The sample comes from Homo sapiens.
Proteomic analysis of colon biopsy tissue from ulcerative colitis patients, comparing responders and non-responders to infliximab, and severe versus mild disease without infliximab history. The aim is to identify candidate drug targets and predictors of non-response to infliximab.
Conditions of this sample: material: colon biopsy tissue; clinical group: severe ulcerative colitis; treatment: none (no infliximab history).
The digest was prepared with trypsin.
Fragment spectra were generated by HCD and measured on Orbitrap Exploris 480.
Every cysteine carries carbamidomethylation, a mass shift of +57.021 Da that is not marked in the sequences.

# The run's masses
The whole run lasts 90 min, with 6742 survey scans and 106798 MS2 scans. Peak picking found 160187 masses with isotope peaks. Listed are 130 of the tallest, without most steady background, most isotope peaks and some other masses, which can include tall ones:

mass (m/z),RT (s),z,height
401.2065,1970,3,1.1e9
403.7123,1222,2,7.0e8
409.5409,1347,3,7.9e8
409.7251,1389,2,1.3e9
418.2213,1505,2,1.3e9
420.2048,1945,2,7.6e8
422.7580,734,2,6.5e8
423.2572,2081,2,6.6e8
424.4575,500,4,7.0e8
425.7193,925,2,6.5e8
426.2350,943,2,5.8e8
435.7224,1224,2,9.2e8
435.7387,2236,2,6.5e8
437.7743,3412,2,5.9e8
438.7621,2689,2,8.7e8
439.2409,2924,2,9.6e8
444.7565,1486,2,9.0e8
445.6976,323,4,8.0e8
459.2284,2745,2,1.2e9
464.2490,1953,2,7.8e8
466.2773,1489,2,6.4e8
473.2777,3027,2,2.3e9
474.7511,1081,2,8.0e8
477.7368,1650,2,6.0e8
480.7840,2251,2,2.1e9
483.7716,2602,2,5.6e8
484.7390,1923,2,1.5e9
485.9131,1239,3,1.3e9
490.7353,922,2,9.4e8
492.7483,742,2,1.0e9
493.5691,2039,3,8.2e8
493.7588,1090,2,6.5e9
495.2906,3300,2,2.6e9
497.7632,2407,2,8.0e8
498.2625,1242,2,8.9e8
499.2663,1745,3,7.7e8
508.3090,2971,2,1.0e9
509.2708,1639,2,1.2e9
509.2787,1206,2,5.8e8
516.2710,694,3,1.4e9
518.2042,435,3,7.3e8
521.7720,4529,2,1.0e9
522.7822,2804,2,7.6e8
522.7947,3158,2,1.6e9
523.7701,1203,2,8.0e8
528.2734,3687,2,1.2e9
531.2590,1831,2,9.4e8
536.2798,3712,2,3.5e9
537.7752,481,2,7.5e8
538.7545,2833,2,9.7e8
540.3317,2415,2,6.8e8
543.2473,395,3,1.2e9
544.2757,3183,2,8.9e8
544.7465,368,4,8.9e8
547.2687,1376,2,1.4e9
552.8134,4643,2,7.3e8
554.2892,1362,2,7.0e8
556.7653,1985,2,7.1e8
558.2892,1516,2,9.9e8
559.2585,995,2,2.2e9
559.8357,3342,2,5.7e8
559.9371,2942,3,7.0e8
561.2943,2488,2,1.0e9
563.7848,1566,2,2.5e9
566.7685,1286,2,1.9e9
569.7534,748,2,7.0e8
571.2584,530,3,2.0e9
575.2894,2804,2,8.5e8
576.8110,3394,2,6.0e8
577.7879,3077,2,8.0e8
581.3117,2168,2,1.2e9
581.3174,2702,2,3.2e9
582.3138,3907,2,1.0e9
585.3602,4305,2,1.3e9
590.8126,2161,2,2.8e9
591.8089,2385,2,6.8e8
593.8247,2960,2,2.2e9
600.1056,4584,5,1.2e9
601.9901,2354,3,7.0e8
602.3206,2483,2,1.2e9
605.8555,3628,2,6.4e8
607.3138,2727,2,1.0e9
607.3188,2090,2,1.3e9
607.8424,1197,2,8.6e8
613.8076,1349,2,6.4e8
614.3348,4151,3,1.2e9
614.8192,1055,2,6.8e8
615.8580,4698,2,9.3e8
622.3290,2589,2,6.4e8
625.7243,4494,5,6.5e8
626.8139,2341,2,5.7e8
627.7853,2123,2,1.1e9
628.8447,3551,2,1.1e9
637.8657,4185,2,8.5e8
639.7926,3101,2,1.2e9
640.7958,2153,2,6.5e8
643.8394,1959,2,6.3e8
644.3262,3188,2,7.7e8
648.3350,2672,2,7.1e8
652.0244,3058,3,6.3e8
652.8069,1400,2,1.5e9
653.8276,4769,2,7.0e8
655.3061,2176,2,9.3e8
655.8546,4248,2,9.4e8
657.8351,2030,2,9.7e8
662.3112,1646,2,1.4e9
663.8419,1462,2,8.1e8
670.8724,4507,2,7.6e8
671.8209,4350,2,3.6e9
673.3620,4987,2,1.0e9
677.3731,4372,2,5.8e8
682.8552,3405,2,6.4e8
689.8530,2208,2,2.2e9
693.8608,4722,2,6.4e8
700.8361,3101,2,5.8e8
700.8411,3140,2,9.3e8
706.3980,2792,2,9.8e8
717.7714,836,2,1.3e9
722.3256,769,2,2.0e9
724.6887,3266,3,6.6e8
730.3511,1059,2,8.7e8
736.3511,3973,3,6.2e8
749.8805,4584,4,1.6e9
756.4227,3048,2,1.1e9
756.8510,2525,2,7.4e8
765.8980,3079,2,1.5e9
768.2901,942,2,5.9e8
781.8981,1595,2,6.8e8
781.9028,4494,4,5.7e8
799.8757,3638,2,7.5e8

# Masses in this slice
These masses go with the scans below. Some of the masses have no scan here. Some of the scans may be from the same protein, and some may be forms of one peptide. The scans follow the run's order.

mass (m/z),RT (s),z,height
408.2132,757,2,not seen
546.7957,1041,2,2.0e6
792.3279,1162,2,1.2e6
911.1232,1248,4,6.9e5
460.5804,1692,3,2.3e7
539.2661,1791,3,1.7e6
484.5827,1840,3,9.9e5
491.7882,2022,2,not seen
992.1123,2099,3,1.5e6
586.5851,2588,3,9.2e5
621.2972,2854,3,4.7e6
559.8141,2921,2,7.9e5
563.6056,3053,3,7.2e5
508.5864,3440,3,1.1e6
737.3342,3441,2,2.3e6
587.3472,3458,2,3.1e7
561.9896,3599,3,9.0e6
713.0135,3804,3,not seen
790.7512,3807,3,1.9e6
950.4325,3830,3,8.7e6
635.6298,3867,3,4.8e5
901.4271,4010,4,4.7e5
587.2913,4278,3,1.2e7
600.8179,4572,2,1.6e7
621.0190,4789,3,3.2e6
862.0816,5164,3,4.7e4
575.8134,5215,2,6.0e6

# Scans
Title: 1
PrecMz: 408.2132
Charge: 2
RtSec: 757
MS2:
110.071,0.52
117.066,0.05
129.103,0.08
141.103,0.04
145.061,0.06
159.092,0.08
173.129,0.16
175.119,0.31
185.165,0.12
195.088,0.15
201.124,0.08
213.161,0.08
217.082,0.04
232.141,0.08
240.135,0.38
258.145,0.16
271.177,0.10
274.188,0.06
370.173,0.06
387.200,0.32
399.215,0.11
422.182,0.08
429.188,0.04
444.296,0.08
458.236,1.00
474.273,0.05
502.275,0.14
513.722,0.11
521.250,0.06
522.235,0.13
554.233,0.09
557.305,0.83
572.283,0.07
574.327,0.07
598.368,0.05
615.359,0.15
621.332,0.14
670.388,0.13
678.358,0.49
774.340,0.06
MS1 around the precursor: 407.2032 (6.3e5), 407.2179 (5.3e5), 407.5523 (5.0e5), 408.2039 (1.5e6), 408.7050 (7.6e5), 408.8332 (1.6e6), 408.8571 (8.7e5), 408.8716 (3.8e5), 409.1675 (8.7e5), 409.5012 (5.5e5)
Fragment ions:
175.119: y1 +R
232.141: y2 +G
474.273: y4 +LE
621.332: y5 +F
678.358: y6 +G
195.088: b2 +HG
110.071: H immonium
Possible peptides:
1. HGFLEGR: 99%
From: DNA dC->dU-editing enzyme APOBEC-3G (APOBEC3G, Q9HC16)
Likely also present: GSLVAPDR [z=2] - b2 145.061, b3 258.145, y3 387.200, y4 458.236, y5 557.305, y6 670.388

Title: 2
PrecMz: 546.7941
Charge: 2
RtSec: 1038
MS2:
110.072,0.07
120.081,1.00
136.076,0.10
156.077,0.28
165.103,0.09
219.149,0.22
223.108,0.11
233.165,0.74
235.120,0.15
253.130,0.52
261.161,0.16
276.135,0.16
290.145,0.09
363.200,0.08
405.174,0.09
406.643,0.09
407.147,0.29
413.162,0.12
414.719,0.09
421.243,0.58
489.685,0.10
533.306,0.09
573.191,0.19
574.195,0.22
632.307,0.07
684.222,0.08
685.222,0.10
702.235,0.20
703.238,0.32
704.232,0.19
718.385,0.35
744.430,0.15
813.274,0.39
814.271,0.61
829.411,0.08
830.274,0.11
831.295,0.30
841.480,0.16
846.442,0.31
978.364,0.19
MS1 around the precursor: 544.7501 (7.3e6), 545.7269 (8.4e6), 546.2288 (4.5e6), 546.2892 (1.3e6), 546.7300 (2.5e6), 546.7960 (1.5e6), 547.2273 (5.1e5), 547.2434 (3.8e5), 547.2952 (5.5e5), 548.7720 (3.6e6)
Fragment ions:
363.200: y3 +STR
533.306: y5 +GL
718.385: y7 +GQ
846.442: y8 +Q
829.411: y8-NH3
414.719: y8-H2O^2
219.149: a2
120.081: F immonium
Possible peptides:
1. VFQGQGLSTR: 90%
From: Adhesion G protein-coupled receptor E5 (ADGRE5, P48960)

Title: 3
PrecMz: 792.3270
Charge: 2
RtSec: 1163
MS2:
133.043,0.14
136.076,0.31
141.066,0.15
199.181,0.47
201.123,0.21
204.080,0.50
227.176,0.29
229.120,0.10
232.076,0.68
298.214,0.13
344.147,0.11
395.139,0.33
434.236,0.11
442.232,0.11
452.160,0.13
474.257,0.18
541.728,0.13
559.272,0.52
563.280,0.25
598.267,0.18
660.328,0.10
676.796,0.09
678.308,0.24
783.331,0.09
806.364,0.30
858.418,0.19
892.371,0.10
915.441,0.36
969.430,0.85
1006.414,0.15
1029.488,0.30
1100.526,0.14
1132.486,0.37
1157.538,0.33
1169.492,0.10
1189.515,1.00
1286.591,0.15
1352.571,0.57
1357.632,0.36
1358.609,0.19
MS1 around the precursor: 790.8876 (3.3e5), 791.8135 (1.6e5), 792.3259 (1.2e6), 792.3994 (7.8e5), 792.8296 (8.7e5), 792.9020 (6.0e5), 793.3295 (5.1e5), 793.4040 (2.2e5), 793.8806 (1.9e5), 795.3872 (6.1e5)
Fragment ions:
434.236: y4
563.280: y5 +E
678.308: y6 +D
806.364: y7 +Q
969.430: y8 +Y
1132.486: y9 +Y
1189.515: y10 +G
1352.571: y11 +Y
676.796: y11^2
232.076: b2 +CA
395.139: b3 +Y
452.160: b4 +G
133.043: a1
204.080: a2
136.076: Y immonium
Possible peptides:
1. CAYGYYQDETTGR: 99%
From: Tumor necrosis factor receptor superfamily member 16 (NGFR, P08138)
Likely also present: IIAEGANGPTTPEADK [z=2] - b2 227.176, b3 298.214, y5 559.272, y8 858.418, y9 915.441, y10 1029.488, y11 1100.526, y12 1157.538, y13 1286.591, y14 1357.632

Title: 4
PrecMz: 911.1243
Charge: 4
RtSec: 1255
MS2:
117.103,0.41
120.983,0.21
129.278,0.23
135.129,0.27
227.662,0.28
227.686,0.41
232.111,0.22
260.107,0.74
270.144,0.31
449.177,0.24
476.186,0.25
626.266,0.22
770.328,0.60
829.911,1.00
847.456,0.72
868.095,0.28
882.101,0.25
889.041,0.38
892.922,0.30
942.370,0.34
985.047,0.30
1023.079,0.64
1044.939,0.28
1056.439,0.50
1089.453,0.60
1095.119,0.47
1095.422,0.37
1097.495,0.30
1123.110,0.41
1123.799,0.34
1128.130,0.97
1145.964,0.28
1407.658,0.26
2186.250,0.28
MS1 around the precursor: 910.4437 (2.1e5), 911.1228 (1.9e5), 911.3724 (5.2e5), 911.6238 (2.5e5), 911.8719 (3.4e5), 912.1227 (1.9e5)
Fragment ions:
232.111: y3^2 +QCR
626.266: y4 +Y
770.328: y6 +GS
1097.495: y9 +NNV
1145.964: y19^2
985.047: y25^3
1023.079: y26^3 +N
1128.130: y29^3 +TDV
260.107: b2 +VC
476.186: b4 +TD
Possible peptides:
1. VCTDVNECTSGQNPCHSSTHCLNNVGSYQCR: 90%
From: Adhesion G protein-coupled receptor E5 (ADGRE5, P48960)

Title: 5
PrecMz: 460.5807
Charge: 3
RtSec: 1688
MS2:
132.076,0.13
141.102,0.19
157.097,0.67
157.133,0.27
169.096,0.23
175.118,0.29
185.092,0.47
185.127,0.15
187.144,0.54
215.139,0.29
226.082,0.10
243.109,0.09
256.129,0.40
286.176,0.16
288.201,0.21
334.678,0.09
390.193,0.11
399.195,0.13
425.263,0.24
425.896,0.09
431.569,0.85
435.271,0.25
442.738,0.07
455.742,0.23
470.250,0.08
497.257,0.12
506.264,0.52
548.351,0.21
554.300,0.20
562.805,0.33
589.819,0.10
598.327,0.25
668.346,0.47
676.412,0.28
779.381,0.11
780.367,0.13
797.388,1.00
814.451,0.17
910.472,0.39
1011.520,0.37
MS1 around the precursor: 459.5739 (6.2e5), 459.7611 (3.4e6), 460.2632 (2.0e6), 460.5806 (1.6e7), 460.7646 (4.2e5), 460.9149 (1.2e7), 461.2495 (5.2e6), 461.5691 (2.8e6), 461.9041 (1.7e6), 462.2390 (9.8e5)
Fragment ions:
175.118: y1 +R
288.201: y2 +I
425.263: y3 +H
554.300: y4 +E
668.346: y5 +N
334.678: y5^2
797.388: y6 +E
399.195: y6^2
910.472: y7 +I
455.742: y7^2
1011.520: y8 +T
506.264: y8^2
562.805: y9^2 +L
598.327: y10^2 +A
431.569: y11^3 +P
185.092: b2 +SP
256.129: b3 +A
779.381: y6-H2O
780.367: y6-NH3
390.193: y6-H2O^2
497.257: y8-H2O^2
157.097: a2
141.102: int(PA-CO)
157.133: int(AL-CO)
169.096: int(PA)
185.127: int(AL)
187.144: int(LT-CO)
215.139: int(LT)
286.176: int(ALT)
Possible peptides:
1. SPALTIENEHIR: 99%
From: Lysosomal alpha-mannosidase (MAN2B1, O00754)

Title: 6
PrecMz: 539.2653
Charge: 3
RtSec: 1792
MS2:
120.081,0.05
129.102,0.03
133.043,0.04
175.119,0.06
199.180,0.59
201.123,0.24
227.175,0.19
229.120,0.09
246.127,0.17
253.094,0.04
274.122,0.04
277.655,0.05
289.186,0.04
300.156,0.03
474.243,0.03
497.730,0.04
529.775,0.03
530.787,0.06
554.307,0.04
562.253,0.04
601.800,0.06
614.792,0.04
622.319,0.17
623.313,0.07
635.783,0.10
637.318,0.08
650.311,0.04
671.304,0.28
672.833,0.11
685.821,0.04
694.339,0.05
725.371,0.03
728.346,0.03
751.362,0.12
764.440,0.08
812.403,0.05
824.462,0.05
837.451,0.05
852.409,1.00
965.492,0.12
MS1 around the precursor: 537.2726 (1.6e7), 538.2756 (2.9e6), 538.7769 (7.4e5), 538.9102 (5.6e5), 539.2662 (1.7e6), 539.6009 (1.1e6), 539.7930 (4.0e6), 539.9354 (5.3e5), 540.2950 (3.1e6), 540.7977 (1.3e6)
Fragment ions:
175.119: y1 +R
725.371: y6
812.403: y7 +S
623.313: y10^2 +FDK[Carbamyl]
694.339: y12^2 +AA
229.120: b2 +DL
300.156: b3 +A
965.492: y8-H2O
614.792: y10-NH3^2
650.311: y11-NH3^2
685.821: y12-NH3^2
201.123: a2
120.081: F immonium
Possible peptides:
1. DLAAFDK[Carbamyl]SHDQAVR: 30%
From: Leukotriene A-4 hydrolase (LTA4H, P09960), if the peptide is right

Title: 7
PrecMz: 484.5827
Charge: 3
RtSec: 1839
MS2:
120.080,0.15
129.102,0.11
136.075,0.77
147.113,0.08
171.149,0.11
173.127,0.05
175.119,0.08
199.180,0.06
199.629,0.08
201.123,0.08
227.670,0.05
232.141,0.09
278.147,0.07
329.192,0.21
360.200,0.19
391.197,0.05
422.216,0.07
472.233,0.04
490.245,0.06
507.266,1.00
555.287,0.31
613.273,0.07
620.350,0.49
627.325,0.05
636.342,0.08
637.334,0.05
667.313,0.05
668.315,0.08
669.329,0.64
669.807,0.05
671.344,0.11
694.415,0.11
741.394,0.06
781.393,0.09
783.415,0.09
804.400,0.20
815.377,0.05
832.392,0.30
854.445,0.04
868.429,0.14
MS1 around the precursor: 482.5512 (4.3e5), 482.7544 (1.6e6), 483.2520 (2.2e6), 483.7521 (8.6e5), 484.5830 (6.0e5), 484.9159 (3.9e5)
Fragment ions:
175.119: y1 +R
232.141: y2 +G
360.200: y3 +Q
507.266: y4 +F
620.350: y5 +L
783.415: y6 +Y
329.192: b3 +RAT
555.287: b5 +PE
278.147: b5^2
669.329: b6 +N
832.392: b7 +Y
490.245: y4-NH3
804.400: a7
391.197: int(NYL)
120.080: F immonium
136.075: Y immonium
Possible peptides:
1. RATPENYLFQGR: 99%
From: HLA class II histocompatibility antigen, DP beta 1 chain (HLA-DPB1, P04440)

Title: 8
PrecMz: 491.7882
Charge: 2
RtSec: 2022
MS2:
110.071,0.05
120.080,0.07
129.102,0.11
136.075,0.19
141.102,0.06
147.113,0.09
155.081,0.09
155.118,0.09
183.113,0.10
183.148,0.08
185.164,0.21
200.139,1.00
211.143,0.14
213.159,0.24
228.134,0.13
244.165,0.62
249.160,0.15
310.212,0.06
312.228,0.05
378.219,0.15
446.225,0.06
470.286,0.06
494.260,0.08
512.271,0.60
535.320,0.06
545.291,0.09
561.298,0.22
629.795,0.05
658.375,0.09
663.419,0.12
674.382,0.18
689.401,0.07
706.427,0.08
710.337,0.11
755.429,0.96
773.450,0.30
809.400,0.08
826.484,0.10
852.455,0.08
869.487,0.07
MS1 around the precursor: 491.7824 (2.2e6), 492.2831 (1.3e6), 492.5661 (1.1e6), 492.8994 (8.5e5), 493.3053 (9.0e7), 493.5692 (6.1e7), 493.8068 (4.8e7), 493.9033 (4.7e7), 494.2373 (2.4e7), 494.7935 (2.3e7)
Fragment ions:
147.113: y1 +K
535.320: y4 +FIQ
706.427: y5 +K[Carbamyl]
869.487: y6 +Y
129.102: y1-H2O
689.401: y5-NH3
852.455: y6-NH3
249.160: a2
120.080: F immonium
136.075: Y immonium
Possible peptides:
1. IYK[Carbamyl]FIQK: 40%
From: Leukotriene A-4 hydrolase (LTA4H, P09960), if the peptide is right

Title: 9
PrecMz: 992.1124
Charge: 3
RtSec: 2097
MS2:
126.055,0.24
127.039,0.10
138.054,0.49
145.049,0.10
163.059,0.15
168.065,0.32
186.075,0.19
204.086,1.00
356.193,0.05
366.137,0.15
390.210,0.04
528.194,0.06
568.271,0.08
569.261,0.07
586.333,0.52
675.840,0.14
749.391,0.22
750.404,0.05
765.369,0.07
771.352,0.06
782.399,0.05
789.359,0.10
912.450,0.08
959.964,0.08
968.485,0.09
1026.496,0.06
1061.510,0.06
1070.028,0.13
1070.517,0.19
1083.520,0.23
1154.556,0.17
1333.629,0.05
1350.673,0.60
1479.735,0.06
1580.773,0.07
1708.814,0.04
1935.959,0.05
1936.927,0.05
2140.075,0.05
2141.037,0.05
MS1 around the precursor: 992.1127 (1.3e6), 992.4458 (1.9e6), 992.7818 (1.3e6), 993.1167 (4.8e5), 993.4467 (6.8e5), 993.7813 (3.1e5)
Fragment ions:
390.210: y3 +NTR
586.333: y5 +PV
749.391: y6 +Y
912.450: y7 +Y
1026.496: y8 +N
1083.520: y9 +G
1154.556: y10 +A
1350.673: y12 +PV
675.840: y12^2
1479.735: y13 +E
1580.773: y14 +T
1708.814: y15 +Q
356.193: b3 +LNQ
782.399: b7
568.271: b5-H2O
569.261: b5-NH3
765.369: b7-NH3
1333.629: b12-NH3
138.054: HexNAc fragment
168.065: HexNAc-2H2O
186.075: HexNAc-H2O
204.086: HexNAc
366.137: HexHexNAc
528.194: Hex2HexNAc
968.485: Y0^2
1070.028: Y1^2
1935.959: Y0
Possible peptides:
1. LNQTEPVAGNYYPVNTR carrying about 1038 Da of N-glycan of unsettled composition: 90%
From: Lysosomal alpha-mannosidase (MAN2B1, O00754)

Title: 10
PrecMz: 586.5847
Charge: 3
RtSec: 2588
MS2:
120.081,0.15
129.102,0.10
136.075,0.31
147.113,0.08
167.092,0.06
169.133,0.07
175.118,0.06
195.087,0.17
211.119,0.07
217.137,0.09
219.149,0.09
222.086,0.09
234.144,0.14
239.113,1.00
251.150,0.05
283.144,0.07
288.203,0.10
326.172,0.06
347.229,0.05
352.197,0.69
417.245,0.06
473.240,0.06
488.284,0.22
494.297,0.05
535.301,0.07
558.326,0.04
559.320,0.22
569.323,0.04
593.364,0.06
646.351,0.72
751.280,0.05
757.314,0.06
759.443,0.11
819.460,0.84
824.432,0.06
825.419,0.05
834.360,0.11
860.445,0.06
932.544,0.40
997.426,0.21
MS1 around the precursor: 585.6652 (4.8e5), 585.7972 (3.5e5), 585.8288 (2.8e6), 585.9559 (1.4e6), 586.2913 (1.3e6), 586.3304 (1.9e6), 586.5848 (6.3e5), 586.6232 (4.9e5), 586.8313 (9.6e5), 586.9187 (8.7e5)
Fragment ions:
147.113: y1 +K
234.144: y2 +S
757.314: y11^2
129.102: y1-H2O
217.137: a2
120.081: F immonium
136.075: Y immonium
Possible peptides:
1. IMNYDEFQHCWSK: 90%
From: DNA dC->dU-editing enzyme APOBEC-3G (APOBEC3G, Q9HC16)
Likely also present: THLPEVFLSK [z=2] - b2 239.113, y3 347.229, b3 352.197, y4 494.297, y5 593.364, y7 819.460, b7 824.432, y8 932.544

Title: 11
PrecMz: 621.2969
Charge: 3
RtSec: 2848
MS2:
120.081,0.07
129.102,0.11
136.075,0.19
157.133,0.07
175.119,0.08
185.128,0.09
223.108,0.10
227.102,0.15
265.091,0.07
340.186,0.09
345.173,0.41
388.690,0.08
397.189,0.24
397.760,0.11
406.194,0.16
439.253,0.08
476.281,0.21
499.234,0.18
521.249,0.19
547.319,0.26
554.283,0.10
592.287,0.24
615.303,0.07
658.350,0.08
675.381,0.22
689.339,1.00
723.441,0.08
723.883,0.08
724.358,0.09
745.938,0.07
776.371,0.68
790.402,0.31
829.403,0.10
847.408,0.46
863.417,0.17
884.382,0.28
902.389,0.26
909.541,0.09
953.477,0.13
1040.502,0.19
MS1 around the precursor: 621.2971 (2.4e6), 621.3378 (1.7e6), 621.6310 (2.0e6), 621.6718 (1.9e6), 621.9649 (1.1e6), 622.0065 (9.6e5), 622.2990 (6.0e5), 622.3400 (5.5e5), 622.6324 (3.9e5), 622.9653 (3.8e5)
Fragment ions:
175.119: y1 +R
521.249: y4 +SVC
592.287: y5 +A
689.339: y6 +P
345.173: y6^2
776.371: y7 +S
388.690: y7^2
847.408: y8 +A
227.102: b2 +PE
340.186: b3 +I
439.253: b4 +V
554.283: b5 +D
902.389: b8 +TCS
829.403: y8-H2O
884.382: b8-H2O
157.133: int(LA-CO)
185.128: int(LA)
Possible peptides:
1. PEIVDTCSLASPASVCR: 99%
From: Leukotriene A-4 hydrolase (LTA4H, P09960)

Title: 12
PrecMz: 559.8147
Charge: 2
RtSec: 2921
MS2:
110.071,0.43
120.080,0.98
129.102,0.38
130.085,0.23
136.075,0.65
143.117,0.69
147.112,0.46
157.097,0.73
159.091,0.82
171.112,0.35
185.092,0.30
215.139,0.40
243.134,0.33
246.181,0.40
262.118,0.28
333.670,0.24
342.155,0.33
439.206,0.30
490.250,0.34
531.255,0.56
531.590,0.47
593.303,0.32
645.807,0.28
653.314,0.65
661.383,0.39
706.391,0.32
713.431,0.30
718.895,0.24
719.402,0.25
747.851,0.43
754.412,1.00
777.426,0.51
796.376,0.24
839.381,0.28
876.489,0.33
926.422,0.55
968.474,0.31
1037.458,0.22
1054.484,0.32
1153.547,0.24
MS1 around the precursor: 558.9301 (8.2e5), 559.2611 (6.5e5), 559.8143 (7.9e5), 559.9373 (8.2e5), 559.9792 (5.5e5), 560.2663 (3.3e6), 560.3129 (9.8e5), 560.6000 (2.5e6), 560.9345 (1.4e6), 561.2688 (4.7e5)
Fragment ions:
593.303: y5
706.391: y6 +L
777.426: y7 +A
876.489: y8 +V
243.134: b2 +EL
713.431: y7-CH4SO
215.139: a2
Possible peptides:
1. ELVALM[Oxidation]SAIR: 90%
From: Leukotriene A-4 hydrolase (LTA4H, P09960)
Likely also present: SPGFHVQSWYDEVK [z=3] - y1 147.112, b2 185.092, y2 246.181, y4 490.250, y5 653.314, y7 926.422, y8 1054.484, y9 1153.547

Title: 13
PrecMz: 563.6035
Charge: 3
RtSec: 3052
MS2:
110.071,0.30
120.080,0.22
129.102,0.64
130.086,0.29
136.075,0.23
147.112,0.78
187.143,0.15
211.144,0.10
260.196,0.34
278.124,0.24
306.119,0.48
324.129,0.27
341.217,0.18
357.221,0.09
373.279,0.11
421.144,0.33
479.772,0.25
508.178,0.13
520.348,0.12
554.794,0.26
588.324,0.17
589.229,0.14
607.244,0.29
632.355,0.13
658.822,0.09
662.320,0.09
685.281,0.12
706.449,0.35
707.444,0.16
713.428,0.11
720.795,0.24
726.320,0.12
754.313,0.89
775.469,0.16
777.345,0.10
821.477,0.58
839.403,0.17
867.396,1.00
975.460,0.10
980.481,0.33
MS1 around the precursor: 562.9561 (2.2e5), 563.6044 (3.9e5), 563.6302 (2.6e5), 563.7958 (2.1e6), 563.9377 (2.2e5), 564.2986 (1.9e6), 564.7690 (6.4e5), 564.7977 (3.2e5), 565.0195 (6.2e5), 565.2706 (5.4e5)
Fragment ions:
588.324: y5
975.460: y9
658.822: y12^2 +PLM
129.102: a2
Possible peptides:
1. GVSEPLMENGSGAWVR: 60%
From: Lysosomal alpha-mannosidase (MAN2B1, O00754), if the peptide is right

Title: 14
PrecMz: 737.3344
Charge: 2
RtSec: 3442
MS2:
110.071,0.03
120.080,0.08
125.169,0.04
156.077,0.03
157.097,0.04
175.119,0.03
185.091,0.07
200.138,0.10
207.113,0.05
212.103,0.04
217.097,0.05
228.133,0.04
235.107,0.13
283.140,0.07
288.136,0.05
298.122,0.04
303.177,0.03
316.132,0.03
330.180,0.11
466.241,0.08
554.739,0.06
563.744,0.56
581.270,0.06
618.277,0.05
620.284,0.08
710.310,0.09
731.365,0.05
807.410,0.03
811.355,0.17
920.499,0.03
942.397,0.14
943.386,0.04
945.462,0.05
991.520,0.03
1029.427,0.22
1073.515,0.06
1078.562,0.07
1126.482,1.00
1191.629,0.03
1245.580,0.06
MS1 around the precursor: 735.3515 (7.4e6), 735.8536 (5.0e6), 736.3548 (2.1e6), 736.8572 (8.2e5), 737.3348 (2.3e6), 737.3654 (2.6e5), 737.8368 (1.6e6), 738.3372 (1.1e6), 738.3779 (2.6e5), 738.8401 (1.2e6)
Fragment ions:
175.119: y1 +R
303.177: y3 +AG
466.241: y4 +Y
581.270: y5 +D
710.310: y6 +E
811.355: y7 +T
942.397: y8 +M
1029.427: y9 +S
1126.482: y10 +P
563.744: y10^2
620.284: y11^2 +I
235.107: b2 +FS
554.739: y10-H2O^2
217.097: b2-H2O
330.180: b3-H2O
207.113: a2
157.097: int(PS-CO)
185.091: int(PS)
298.122: int(PSM-H2O)
316.132: int(PSM)
120.080: F immonium
Possible peptides:
1. FSIPSMTEDYAGR: 99%
From: Leukocyte immunoglobulin-like receptor subfamily B member 4 (LILRB4, Q8NHJ6)

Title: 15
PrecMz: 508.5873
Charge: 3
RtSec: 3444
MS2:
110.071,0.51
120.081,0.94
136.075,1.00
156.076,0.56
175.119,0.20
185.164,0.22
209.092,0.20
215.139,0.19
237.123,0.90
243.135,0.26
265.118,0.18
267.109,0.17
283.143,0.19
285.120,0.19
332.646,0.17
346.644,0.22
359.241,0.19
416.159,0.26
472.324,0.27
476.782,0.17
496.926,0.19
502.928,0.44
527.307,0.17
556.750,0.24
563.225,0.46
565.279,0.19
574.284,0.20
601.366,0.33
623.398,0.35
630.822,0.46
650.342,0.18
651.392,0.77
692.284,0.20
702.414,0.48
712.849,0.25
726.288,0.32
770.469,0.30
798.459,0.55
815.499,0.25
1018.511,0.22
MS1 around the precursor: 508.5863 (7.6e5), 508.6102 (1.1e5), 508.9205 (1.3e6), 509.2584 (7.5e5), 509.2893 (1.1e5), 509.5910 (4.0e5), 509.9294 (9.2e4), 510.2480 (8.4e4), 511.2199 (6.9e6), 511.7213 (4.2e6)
Fragment ions:
175.119: y1 +R
359.241: y3 +AL
472.324: y4 +L
601.366: y5 +E
702.414: y6 +T
815.499: y7 +L
476.782: y8^2 +H
527.307: y9^2 +T
209.092: b2 +[Gln->pyro-Glu]-QP
110.071: H immonium
Possible peptides:
1. [Gln->pyro-Glu]-QPDM[Oxidation]THLTELALR: 99%
From: VPS35 endosomal protein-sorting factor-like (VPS35L, Q7Z3J2)

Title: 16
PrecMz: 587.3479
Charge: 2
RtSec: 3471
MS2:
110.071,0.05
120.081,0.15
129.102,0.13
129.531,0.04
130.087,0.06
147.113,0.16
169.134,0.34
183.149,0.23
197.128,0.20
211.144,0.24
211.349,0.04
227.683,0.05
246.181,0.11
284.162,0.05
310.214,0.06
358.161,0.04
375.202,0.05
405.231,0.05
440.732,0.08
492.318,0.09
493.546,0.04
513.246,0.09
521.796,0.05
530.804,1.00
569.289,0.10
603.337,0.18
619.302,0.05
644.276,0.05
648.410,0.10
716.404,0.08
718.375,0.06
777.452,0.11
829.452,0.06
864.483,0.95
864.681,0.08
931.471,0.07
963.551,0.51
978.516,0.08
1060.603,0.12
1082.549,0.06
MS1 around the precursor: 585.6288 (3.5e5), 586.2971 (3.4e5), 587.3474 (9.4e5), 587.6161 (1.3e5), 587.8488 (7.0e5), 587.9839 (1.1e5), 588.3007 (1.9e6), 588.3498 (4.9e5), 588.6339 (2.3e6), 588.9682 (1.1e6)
Fragment ions:
147.113: y1 +K
246.181: y2 +V
492.318: y4 +FV
648.410: y6 +GV
777.452: y7 +E
864.483: y8 +S
963.551: y9 +V
1060.603: y10 +P
530.804: y10^2
211.144: b2 +LP
310.214: b3 +V
829.452: b8
129.102: y1-H2O
130.087: y1-NH3
521.796: y10-H2O^2
183.149: a2
169.134: int(PV-CO)
197.128: int(PV)
284.162: int(PVS)
120.081: F immonium
Possible peptides:
1. LPVSEGVFVVK: 99%
From: Lysosomal alpha-mannosidase (MAN2B1, O00754)

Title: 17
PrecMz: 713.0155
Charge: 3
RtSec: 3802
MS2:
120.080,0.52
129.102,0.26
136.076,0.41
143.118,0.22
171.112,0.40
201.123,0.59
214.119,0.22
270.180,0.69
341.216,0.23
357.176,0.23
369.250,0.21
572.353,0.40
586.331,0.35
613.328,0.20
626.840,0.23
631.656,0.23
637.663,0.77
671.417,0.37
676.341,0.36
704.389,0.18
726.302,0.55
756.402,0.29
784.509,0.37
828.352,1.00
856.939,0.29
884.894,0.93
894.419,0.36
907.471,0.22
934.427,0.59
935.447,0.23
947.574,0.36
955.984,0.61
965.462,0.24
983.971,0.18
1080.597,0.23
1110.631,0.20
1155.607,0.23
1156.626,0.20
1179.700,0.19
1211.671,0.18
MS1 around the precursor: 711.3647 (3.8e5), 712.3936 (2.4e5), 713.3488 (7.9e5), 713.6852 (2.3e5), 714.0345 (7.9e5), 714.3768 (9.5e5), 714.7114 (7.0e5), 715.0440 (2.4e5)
Fragment ions:
726.302: y12^2
828.352: y14^2 +GF
884.894: y15^2 +L
934.427: y16^2 +V
983.971: y17^2 +V
171.112: b2 +GL
270.180: b3 +V
369.250: b4 +V
129.102: y1-H2O
201.123: y2-NH3
894.419: b16-H2O^2
143.118: a2
120.080: F immonium
Possible peptides:
1. GLVVLGFPCNQFGHQENAK plus a sodium ion in place of a proton (+21.982 Da), site not determined: 40%
From: Glutathione peroxidase 1 (GPX1, P07203), if the peptide is right

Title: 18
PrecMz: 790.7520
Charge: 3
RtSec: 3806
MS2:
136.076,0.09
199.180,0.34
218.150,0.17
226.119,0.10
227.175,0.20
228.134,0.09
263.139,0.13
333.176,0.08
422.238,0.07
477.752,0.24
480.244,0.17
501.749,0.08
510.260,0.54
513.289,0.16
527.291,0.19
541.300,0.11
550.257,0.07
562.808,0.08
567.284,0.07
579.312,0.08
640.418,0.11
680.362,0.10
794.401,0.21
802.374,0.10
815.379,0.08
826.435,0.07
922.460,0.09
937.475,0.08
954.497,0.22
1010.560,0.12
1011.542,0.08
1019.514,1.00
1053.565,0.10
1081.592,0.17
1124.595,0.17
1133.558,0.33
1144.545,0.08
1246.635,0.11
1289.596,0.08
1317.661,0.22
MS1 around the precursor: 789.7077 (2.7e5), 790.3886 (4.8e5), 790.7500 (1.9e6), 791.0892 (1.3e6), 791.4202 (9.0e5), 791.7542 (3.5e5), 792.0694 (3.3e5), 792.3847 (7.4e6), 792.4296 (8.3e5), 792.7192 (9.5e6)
Fragment ions:
218.150: y2 +AK
333.176: y3 +D
480.244: y4 +F
579.312: y5 +V
680.362: y6 +T
794.401: y7 +N
922.460: y8 +Q
1019.514: y9 +P
510.260: y9^2
1133.558: y10 +N
567.284: y10^2
1246.635: y11 +L
1317.661: y12 +A
227.175: b2 +LI
541.300: b6
826.435: b8 +K[Carbamyl]N
954.497: b9 +Q
477.752: b9^2
1053.565: b10 +V
527.291: b10^2
1124.595: b11 +A
562.808: b11^2
501.749: y9-NH3^2
937.475: b9-NH3
199.180: a2
226.119: int(PQ)
228.134: int(QV)
Possible peptides:
1. LIGDAAK[Carbamyl]NQVALNPQNTVFDAK: 80%
From: Heat shock 70 kDa protein 1A (HSPA1A, P0DMV8), if the peptide is right

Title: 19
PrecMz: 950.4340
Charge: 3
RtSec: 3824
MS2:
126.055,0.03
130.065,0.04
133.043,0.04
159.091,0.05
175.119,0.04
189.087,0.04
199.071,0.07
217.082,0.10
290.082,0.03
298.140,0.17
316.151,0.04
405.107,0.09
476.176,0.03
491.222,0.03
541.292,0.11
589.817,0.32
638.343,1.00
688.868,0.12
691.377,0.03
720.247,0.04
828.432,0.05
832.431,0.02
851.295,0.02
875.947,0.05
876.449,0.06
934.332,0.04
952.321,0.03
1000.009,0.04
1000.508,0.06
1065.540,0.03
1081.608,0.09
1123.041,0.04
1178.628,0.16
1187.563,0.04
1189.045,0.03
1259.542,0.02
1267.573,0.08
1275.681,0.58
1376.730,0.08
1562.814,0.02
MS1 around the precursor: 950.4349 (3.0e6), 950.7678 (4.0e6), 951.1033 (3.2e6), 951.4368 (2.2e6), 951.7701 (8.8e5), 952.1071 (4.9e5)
Fragment ions:
175.119: y1 +R
691.377: y6
828.432: y7 +H
541.292: y10^2 +PGV
1178.628: y11 +P
589.817: y11^2
1275.681: y12 +P
638.343: y12^2
1376.730: y13 +T
688.868: y13^2
1562.814: y14 +W
832.431: y15^2 +T
875.947: y16^2 +S
1000.009: y18^2 +TF
1123.041: y20^2 +DM
1187.563: y21^2 +E
1267.573: y22^2 +C
217.082: b2 +DT
316.151: b3 +V
476.176: b4 +C
720.247: b6 +ED
851.295: b7 +M
199.071: b2-H2O
298.140: b3-H2O
934.332: b8-H2O
189.087: a2
290.082: int(CE)
405.107: int(CED)
133.043: C(cam) immonium
159.091: W immonium
876.449: y16^2 iso1
1000.508: y18^2 iso1
Possible peptides:
1. DTVCEDMTFSTWTPPPGVHSQTLSR: 99%
From: Adhesion G protein-coupled receptor E5 (ADGRE5, P48960) (or a close relative)

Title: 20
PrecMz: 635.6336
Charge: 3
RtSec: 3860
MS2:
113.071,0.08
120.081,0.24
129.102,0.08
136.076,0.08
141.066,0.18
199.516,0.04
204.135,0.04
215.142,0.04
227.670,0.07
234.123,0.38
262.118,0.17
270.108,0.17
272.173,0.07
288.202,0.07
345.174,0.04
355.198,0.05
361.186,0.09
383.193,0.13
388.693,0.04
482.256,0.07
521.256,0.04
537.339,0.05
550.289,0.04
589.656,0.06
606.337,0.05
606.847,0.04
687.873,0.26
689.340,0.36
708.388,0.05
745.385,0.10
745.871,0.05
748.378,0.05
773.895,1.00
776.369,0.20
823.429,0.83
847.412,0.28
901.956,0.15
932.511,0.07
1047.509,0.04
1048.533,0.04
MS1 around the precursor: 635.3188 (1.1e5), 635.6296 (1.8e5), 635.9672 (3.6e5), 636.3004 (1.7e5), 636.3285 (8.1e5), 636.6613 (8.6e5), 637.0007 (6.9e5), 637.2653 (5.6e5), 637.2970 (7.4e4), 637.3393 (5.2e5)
Relative to scan 11, this peptide measures about 43.01 Da heavier. Recurring here: that scan's y4, y6, y6^2, y7, y7^2 and y8. Moved by the same mass: that scan's b2 to 270.108, b3 to 383.193, b4 to 482.256.
Fragment ions:
521.256: y4
689.340: y6 +PA
345.174: y6^2
776.369: y7 +S
388.693: y7^2
847.412: y8 +A
1047.509: y10 +SL
141.066: b1 +[Carbamyl]-P
270.108: b2 +E
383.193: b3 +I
482.256: b4 +V
113.071: a1
355.198: a3
Possible peptides:
1. [Carbamyl]-PEIVDTCSLASPASVCR: 85%
From: Leukotriene A-4 hydrolase (LTA4H, P09960)

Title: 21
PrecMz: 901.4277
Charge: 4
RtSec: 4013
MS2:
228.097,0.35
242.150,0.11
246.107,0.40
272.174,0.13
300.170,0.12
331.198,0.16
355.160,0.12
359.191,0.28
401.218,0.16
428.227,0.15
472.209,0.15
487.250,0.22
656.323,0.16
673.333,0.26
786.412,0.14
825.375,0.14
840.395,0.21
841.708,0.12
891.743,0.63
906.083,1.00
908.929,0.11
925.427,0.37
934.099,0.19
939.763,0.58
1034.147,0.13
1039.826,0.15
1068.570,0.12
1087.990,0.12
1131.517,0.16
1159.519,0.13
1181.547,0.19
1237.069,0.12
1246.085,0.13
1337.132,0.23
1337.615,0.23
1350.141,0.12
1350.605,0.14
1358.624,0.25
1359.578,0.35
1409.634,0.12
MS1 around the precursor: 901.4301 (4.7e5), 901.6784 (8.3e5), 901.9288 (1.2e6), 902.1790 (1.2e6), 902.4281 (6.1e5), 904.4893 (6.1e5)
Fragment ions:
472.209: y3 +HCR
656.323: y5 +AI
1159.519: y9
840.395: y13^2
908.929: y14^2 +H
1181.547: y19^2
1358.624: y22^2 +PEQ
906.083: y22^3
939.763: y23^3 +T
246.107: b3 +SSA
359.191: b4 +L
487.250: b5 +Q
673.333: b6 +W
786.412: b7 +L
1237.069: y20-NH3^2
228.097: b3-H2O
331.198: a4
242.150: int(LQ)
272.174: int(WL-CO)
300.170: int(WL)
355.160: int(PEQ)
401.218: int(WLT)
428.227: int(LQW)
Possible peptides:
1. SSALQWLTPEQTSGK[Carbamyl]EHPYLFSQCQAIHCR: 35%
From: Leukotriene A-4 hydrolase (LTA4H, P09960), if the peptide is right

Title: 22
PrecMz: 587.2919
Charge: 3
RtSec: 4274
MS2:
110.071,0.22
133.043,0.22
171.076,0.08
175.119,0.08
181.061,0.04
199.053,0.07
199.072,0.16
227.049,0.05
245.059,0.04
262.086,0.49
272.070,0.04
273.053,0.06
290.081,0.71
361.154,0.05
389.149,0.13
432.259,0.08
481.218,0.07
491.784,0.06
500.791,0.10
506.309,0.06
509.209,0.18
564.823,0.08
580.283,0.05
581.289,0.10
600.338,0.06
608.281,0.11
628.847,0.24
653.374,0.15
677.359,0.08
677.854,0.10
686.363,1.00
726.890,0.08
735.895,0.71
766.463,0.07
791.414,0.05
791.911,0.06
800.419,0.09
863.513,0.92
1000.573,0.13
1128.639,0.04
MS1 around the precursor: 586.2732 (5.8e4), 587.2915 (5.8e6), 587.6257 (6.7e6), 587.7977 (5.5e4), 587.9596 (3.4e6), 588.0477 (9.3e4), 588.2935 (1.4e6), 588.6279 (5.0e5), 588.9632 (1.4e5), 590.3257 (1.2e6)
Fragment ions:
175.119: y1 +R
506.309: y4 +AFL
653.374: y5 +F
766.463: y6 +L
863.513: y7 +P
432.259: y7^2
1000.573: y8 +H
500.791: y8^2
1128.639: y10 +GA
564.823: y10^2
600.338: y11^2 +A
628.847: y12^2 +G
686.363: y13^2 +N[Deamidated]
735.895: y14^2 +V
800.419: y15^2 +E
290.081: b2 +CE
389.149: b3 +V
677.854: y13-NH3^2
791.414: y15-H2O^2
791.911: y15-NH3^2
272.070: b2-H2O
133.043: a1
262.086: a2
361.154: a3
581.289: p-H2O^3
110.071: H immonium
Possible peptides:
1. CEVN[Deamidated]GAGAHPLFAFLR: 99%
From: Glutathione peroxidase 1 (GPX1, P07203)

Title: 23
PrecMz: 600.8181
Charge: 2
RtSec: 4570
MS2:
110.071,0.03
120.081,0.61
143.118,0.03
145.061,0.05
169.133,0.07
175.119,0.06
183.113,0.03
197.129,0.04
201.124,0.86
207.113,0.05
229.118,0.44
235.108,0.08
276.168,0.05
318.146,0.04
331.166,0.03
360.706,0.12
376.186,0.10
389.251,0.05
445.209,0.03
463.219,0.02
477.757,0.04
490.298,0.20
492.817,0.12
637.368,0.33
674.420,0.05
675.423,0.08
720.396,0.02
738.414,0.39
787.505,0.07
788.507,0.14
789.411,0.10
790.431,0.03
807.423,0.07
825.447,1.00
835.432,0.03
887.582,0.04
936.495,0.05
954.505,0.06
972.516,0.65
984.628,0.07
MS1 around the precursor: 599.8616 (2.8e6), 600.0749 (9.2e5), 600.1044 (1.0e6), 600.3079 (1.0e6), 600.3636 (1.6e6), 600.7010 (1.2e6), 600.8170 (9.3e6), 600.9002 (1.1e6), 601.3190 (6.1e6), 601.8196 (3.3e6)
Fragment ions:
175.119: y1 +R
276.168: y2 +T
389.251: y3 +I
490.298: y4 +T
637.368: y5 +F
738.414: y6 +T
825.447: y7 +S
972.516: y8 +F
229.118: b2 +DL
376.186: b3 +F
463.219: b4 +S
360.706: y6-H2O^2
954.505: y8-H2O
477.757: y8-H2O^2
445.209: b4-H2O
201.124: a2
207.113: int(FS-CO)
235.108: int(FS)
120.081: F immonium
Possible peptides:
1. DLFSTFTITR: 99%
From: Lysosomal alpha-mannosidase (MAN2B1, O00754)

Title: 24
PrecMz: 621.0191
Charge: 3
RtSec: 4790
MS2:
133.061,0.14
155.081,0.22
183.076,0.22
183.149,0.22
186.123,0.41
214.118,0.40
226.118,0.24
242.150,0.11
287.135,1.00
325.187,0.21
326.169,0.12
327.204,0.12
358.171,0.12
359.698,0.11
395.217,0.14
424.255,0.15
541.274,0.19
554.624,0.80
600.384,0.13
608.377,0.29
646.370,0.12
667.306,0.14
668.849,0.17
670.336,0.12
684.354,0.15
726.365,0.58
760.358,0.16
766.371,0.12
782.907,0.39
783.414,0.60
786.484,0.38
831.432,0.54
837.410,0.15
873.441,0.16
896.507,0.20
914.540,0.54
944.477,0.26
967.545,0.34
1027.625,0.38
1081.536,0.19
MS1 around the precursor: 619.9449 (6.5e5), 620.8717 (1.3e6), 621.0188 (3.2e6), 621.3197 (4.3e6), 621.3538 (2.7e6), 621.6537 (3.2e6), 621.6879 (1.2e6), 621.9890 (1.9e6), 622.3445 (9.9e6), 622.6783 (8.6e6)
Fragment ions:
133.061: y2 +GG
287.135: y4 +PG
358.171: y5 +A
684.354: b6
896.507: b8 +VL
967.545: b9 +A
226.118: int(APG)
325.187: int(PQV)
327.204: int(QVV)
424.255: int(PQVV)
608.377: int(PQVVLA)
Possible peptides:
1. LLAEQEVLAPQVVLAPGGG: 90%
From: Lysosomal alpha-mannosidase (MAN2B1, O00754)

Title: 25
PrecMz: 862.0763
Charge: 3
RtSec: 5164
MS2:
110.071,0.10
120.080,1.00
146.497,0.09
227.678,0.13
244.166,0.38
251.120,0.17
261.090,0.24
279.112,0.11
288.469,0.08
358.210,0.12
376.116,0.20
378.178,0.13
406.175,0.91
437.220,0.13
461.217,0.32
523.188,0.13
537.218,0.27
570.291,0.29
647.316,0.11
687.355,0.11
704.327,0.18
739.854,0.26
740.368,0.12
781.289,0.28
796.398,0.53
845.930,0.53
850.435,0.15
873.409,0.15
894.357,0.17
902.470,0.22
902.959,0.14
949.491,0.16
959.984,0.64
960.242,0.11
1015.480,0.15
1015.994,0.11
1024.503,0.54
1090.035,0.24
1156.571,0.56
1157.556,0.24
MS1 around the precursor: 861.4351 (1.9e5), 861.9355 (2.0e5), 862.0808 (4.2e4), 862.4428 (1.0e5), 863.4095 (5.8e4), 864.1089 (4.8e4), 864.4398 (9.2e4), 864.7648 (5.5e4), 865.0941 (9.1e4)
Fragment ions:
244.166: y2 +PK
358.210: y3 +N
570.291: y5 +PD
1156.571: y10
647.316: y11^2 +H
704.327: y12^2 +N
739.854: y13^2 +A
796.398: y14^2 +L
845.930: y15^2 +V
902.470: y16^2 +I
959.984: y17^2 +D
1024.503: y18^2 +E
1090.035: y19^2 +M
406.175: b3 +[Gln->pyro-Glu]-QFF
537.218: b4 +M
781.289: b6 +ED
894.357: b7 +I
1015.994: y18-NH3^2
378.178: a3
261.090: int(ME)
376.116: int(MED)
523.188: int(FMED)
110.071: H immonium
120.080: F immonium
Possible peptides:
1. [Gln->pyro-Glu]-QFFMEDIVLANHPDIFNPDNPK: 99%
From: Double-strand break repair protein MRE11 (MRE11, P49959)

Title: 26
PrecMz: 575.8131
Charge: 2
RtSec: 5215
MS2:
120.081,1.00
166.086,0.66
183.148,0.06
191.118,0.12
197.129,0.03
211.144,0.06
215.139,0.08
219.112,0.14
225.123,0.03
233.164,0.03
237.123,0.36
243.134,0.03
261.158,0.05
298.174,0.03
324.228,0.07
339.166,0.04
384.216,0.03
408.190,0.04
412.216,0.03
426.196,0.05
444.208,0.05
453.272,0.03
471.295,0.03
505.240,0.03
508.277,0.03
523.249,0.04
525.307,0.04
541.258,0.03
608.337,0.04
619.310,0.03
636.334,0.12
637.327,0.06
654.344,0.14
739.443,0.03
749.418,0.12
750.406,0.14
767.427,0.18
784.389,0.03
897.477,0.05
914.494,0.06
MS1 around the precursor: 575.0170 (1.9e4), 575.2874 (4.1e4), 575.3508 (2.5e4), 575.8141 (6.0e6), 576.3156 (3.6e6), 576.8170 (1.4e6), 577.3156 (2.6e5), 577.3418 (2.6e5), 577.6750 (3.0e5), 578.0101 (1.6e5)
Fragment ions:
166.086: y1 +F
237.123: y2 +A
243.134: b2 +EL
444.208: b4 +NS
541.258: b5 +P
654.344: b6 +I
767.427: b7 +L
914.494: b8 +F
219.112: y2-H2O
225.123: b2-H2O
339.166: b3-H2O
426.196: b4-H2O
523.249: b5-H2O
636.334: b6-H2O
749.418: b7-H2O
750.406: b7-NH3
897.477: b8-NH3
215.139: a2
183.148: int(PI-CO)
211.144: int(PI)
233.164: int(LF-CO)
261.158: int(LF)
298.174: int(SPI)
324.228: int(PIL)
412.216: int(LNSP)
471.295: int(PILF)
120.081: F immonium
Possible peptides:
1. ELNSPILFAF: 99%
From: Adhesion G protein-coupled receptor E5 (ADGRE5, P48960)

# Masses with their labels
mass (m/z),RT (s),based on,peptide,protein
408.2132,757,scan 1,HGFLEGR,APOBEC3G
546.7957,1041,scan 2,VFQGQGLSTR,ADGRE5
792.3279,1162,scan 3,CAYGYYQDETTGR,NGFR
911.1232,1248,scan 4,VCTDVNECTSGQNPCHSSTHCLNNVGSYQCR,ADGRE5
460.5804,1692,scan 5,SPALTIENEHIR,MAN2B1
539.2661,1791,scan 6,DLAAFDK[Carbamyl]SHDQAVR (only a guess),"LTA4H, if the peptide is right"
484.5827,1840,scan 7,RATPENYLFQGR,HLA-DPB1
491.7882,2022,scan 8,IYK[Carbamyl]FIQK (only a guess),"LTA4H, if the peptide is right"
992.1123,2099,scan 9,LNQTEPVAGNYYPVNTR carrying about 1038 Da of N-glycan of unsettled composition,MAN2B1
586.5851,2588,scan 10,IMNYDEFQHCWSK,APOBEC3G
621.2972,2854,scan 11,PEIVDTCSLASPASVCR,LTA4H
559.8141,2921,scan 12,ELVALM[Oxidation]SAIR,LTA4H
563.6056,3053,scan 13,GVSEPLMENGSGAWVR (uncertain),"MAN2B1, if the peptide is right"
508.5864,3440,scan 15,[Gln->pyro-Glu]-QPDM[Oxidation]THLTELALR,VPS35L
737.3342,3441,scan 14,FSIPSMTEDYAGR,LILRB4
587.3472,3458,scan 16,LPVSEGVFVVK,MAN2B1
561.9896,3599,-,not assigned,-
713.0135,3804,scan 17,GLVVLGFPCNQFGHQENAK + a sodium ion in place of a proton (+21.982 Da) (site open) (only a guess),"GPX1, if the peptide is right"
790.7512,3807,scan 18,LIGDAAK[Carbamyl]NQVALNPQNTVFDAK (uncertain),"HSPA1A, if the peptide is right"
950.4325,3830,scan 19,DTVCEDMTFSTWTPPPGVHSQTLSR,ADGRE5 (or a close relative)
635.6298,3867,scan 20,[Carbamyl]-PEIVDTCSLASPASVCR,LTA4H
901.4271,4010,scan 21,SSALQWLTPEQTSGK[Carbamyl]EHPYLFSQCQAIHCR (only a guess),"LTA4H, if the peptide is right"
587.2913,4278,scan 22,CEVN[Deamidated]GAGAHPLFAFLR,GPX1
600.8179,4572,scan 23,DLFSTFTITR,MAN2B1
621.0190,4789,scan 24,LLAEQEVLAPQVVLAPGGG,MAN2B1
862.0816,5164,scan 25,[Gln->pyro-Glu]-QFFMEDIVLANHPDIFNPDNPK,MRE11
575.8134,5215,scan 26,ELNSPILFAF,ADGRE5

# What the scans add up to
- Scans 1 and 10: 2 peptides of DNA dC->dU-editing enzyme APOBEC-3G (APOBEC3G, Q9HC16). These scans cover residues 151-163 and 250-256 of its 384 residues.
- Scans 2, 4, 19 and 26: 4 peptides of Adhesion G protein-coupled receptor E5 (ADGRE5, P48960). These scans cover residues 157-187, 253-277, 457-466 and 644-653 of its 835 residues. 1 of the peptides could also come from a close relative.
- Scans 5, 9, 16, 23 and 24: 5 peptides of Lysosomal alpha-mannosidase (MAN2B1, O00754). These scans cover residues 528-538, 602-613, 765-781, 858-876 and 941-950 of its 1011 residues. Scan 13 may belong here too.
- Scans 11, 12 and 20: 2 peptides of Leukotriene A-4 hydrolase (LTA4H, P09960). These scans cover residues 2-18 and 166-175 of its 611 residues. Scans 6, 8 and 21 may belong here too.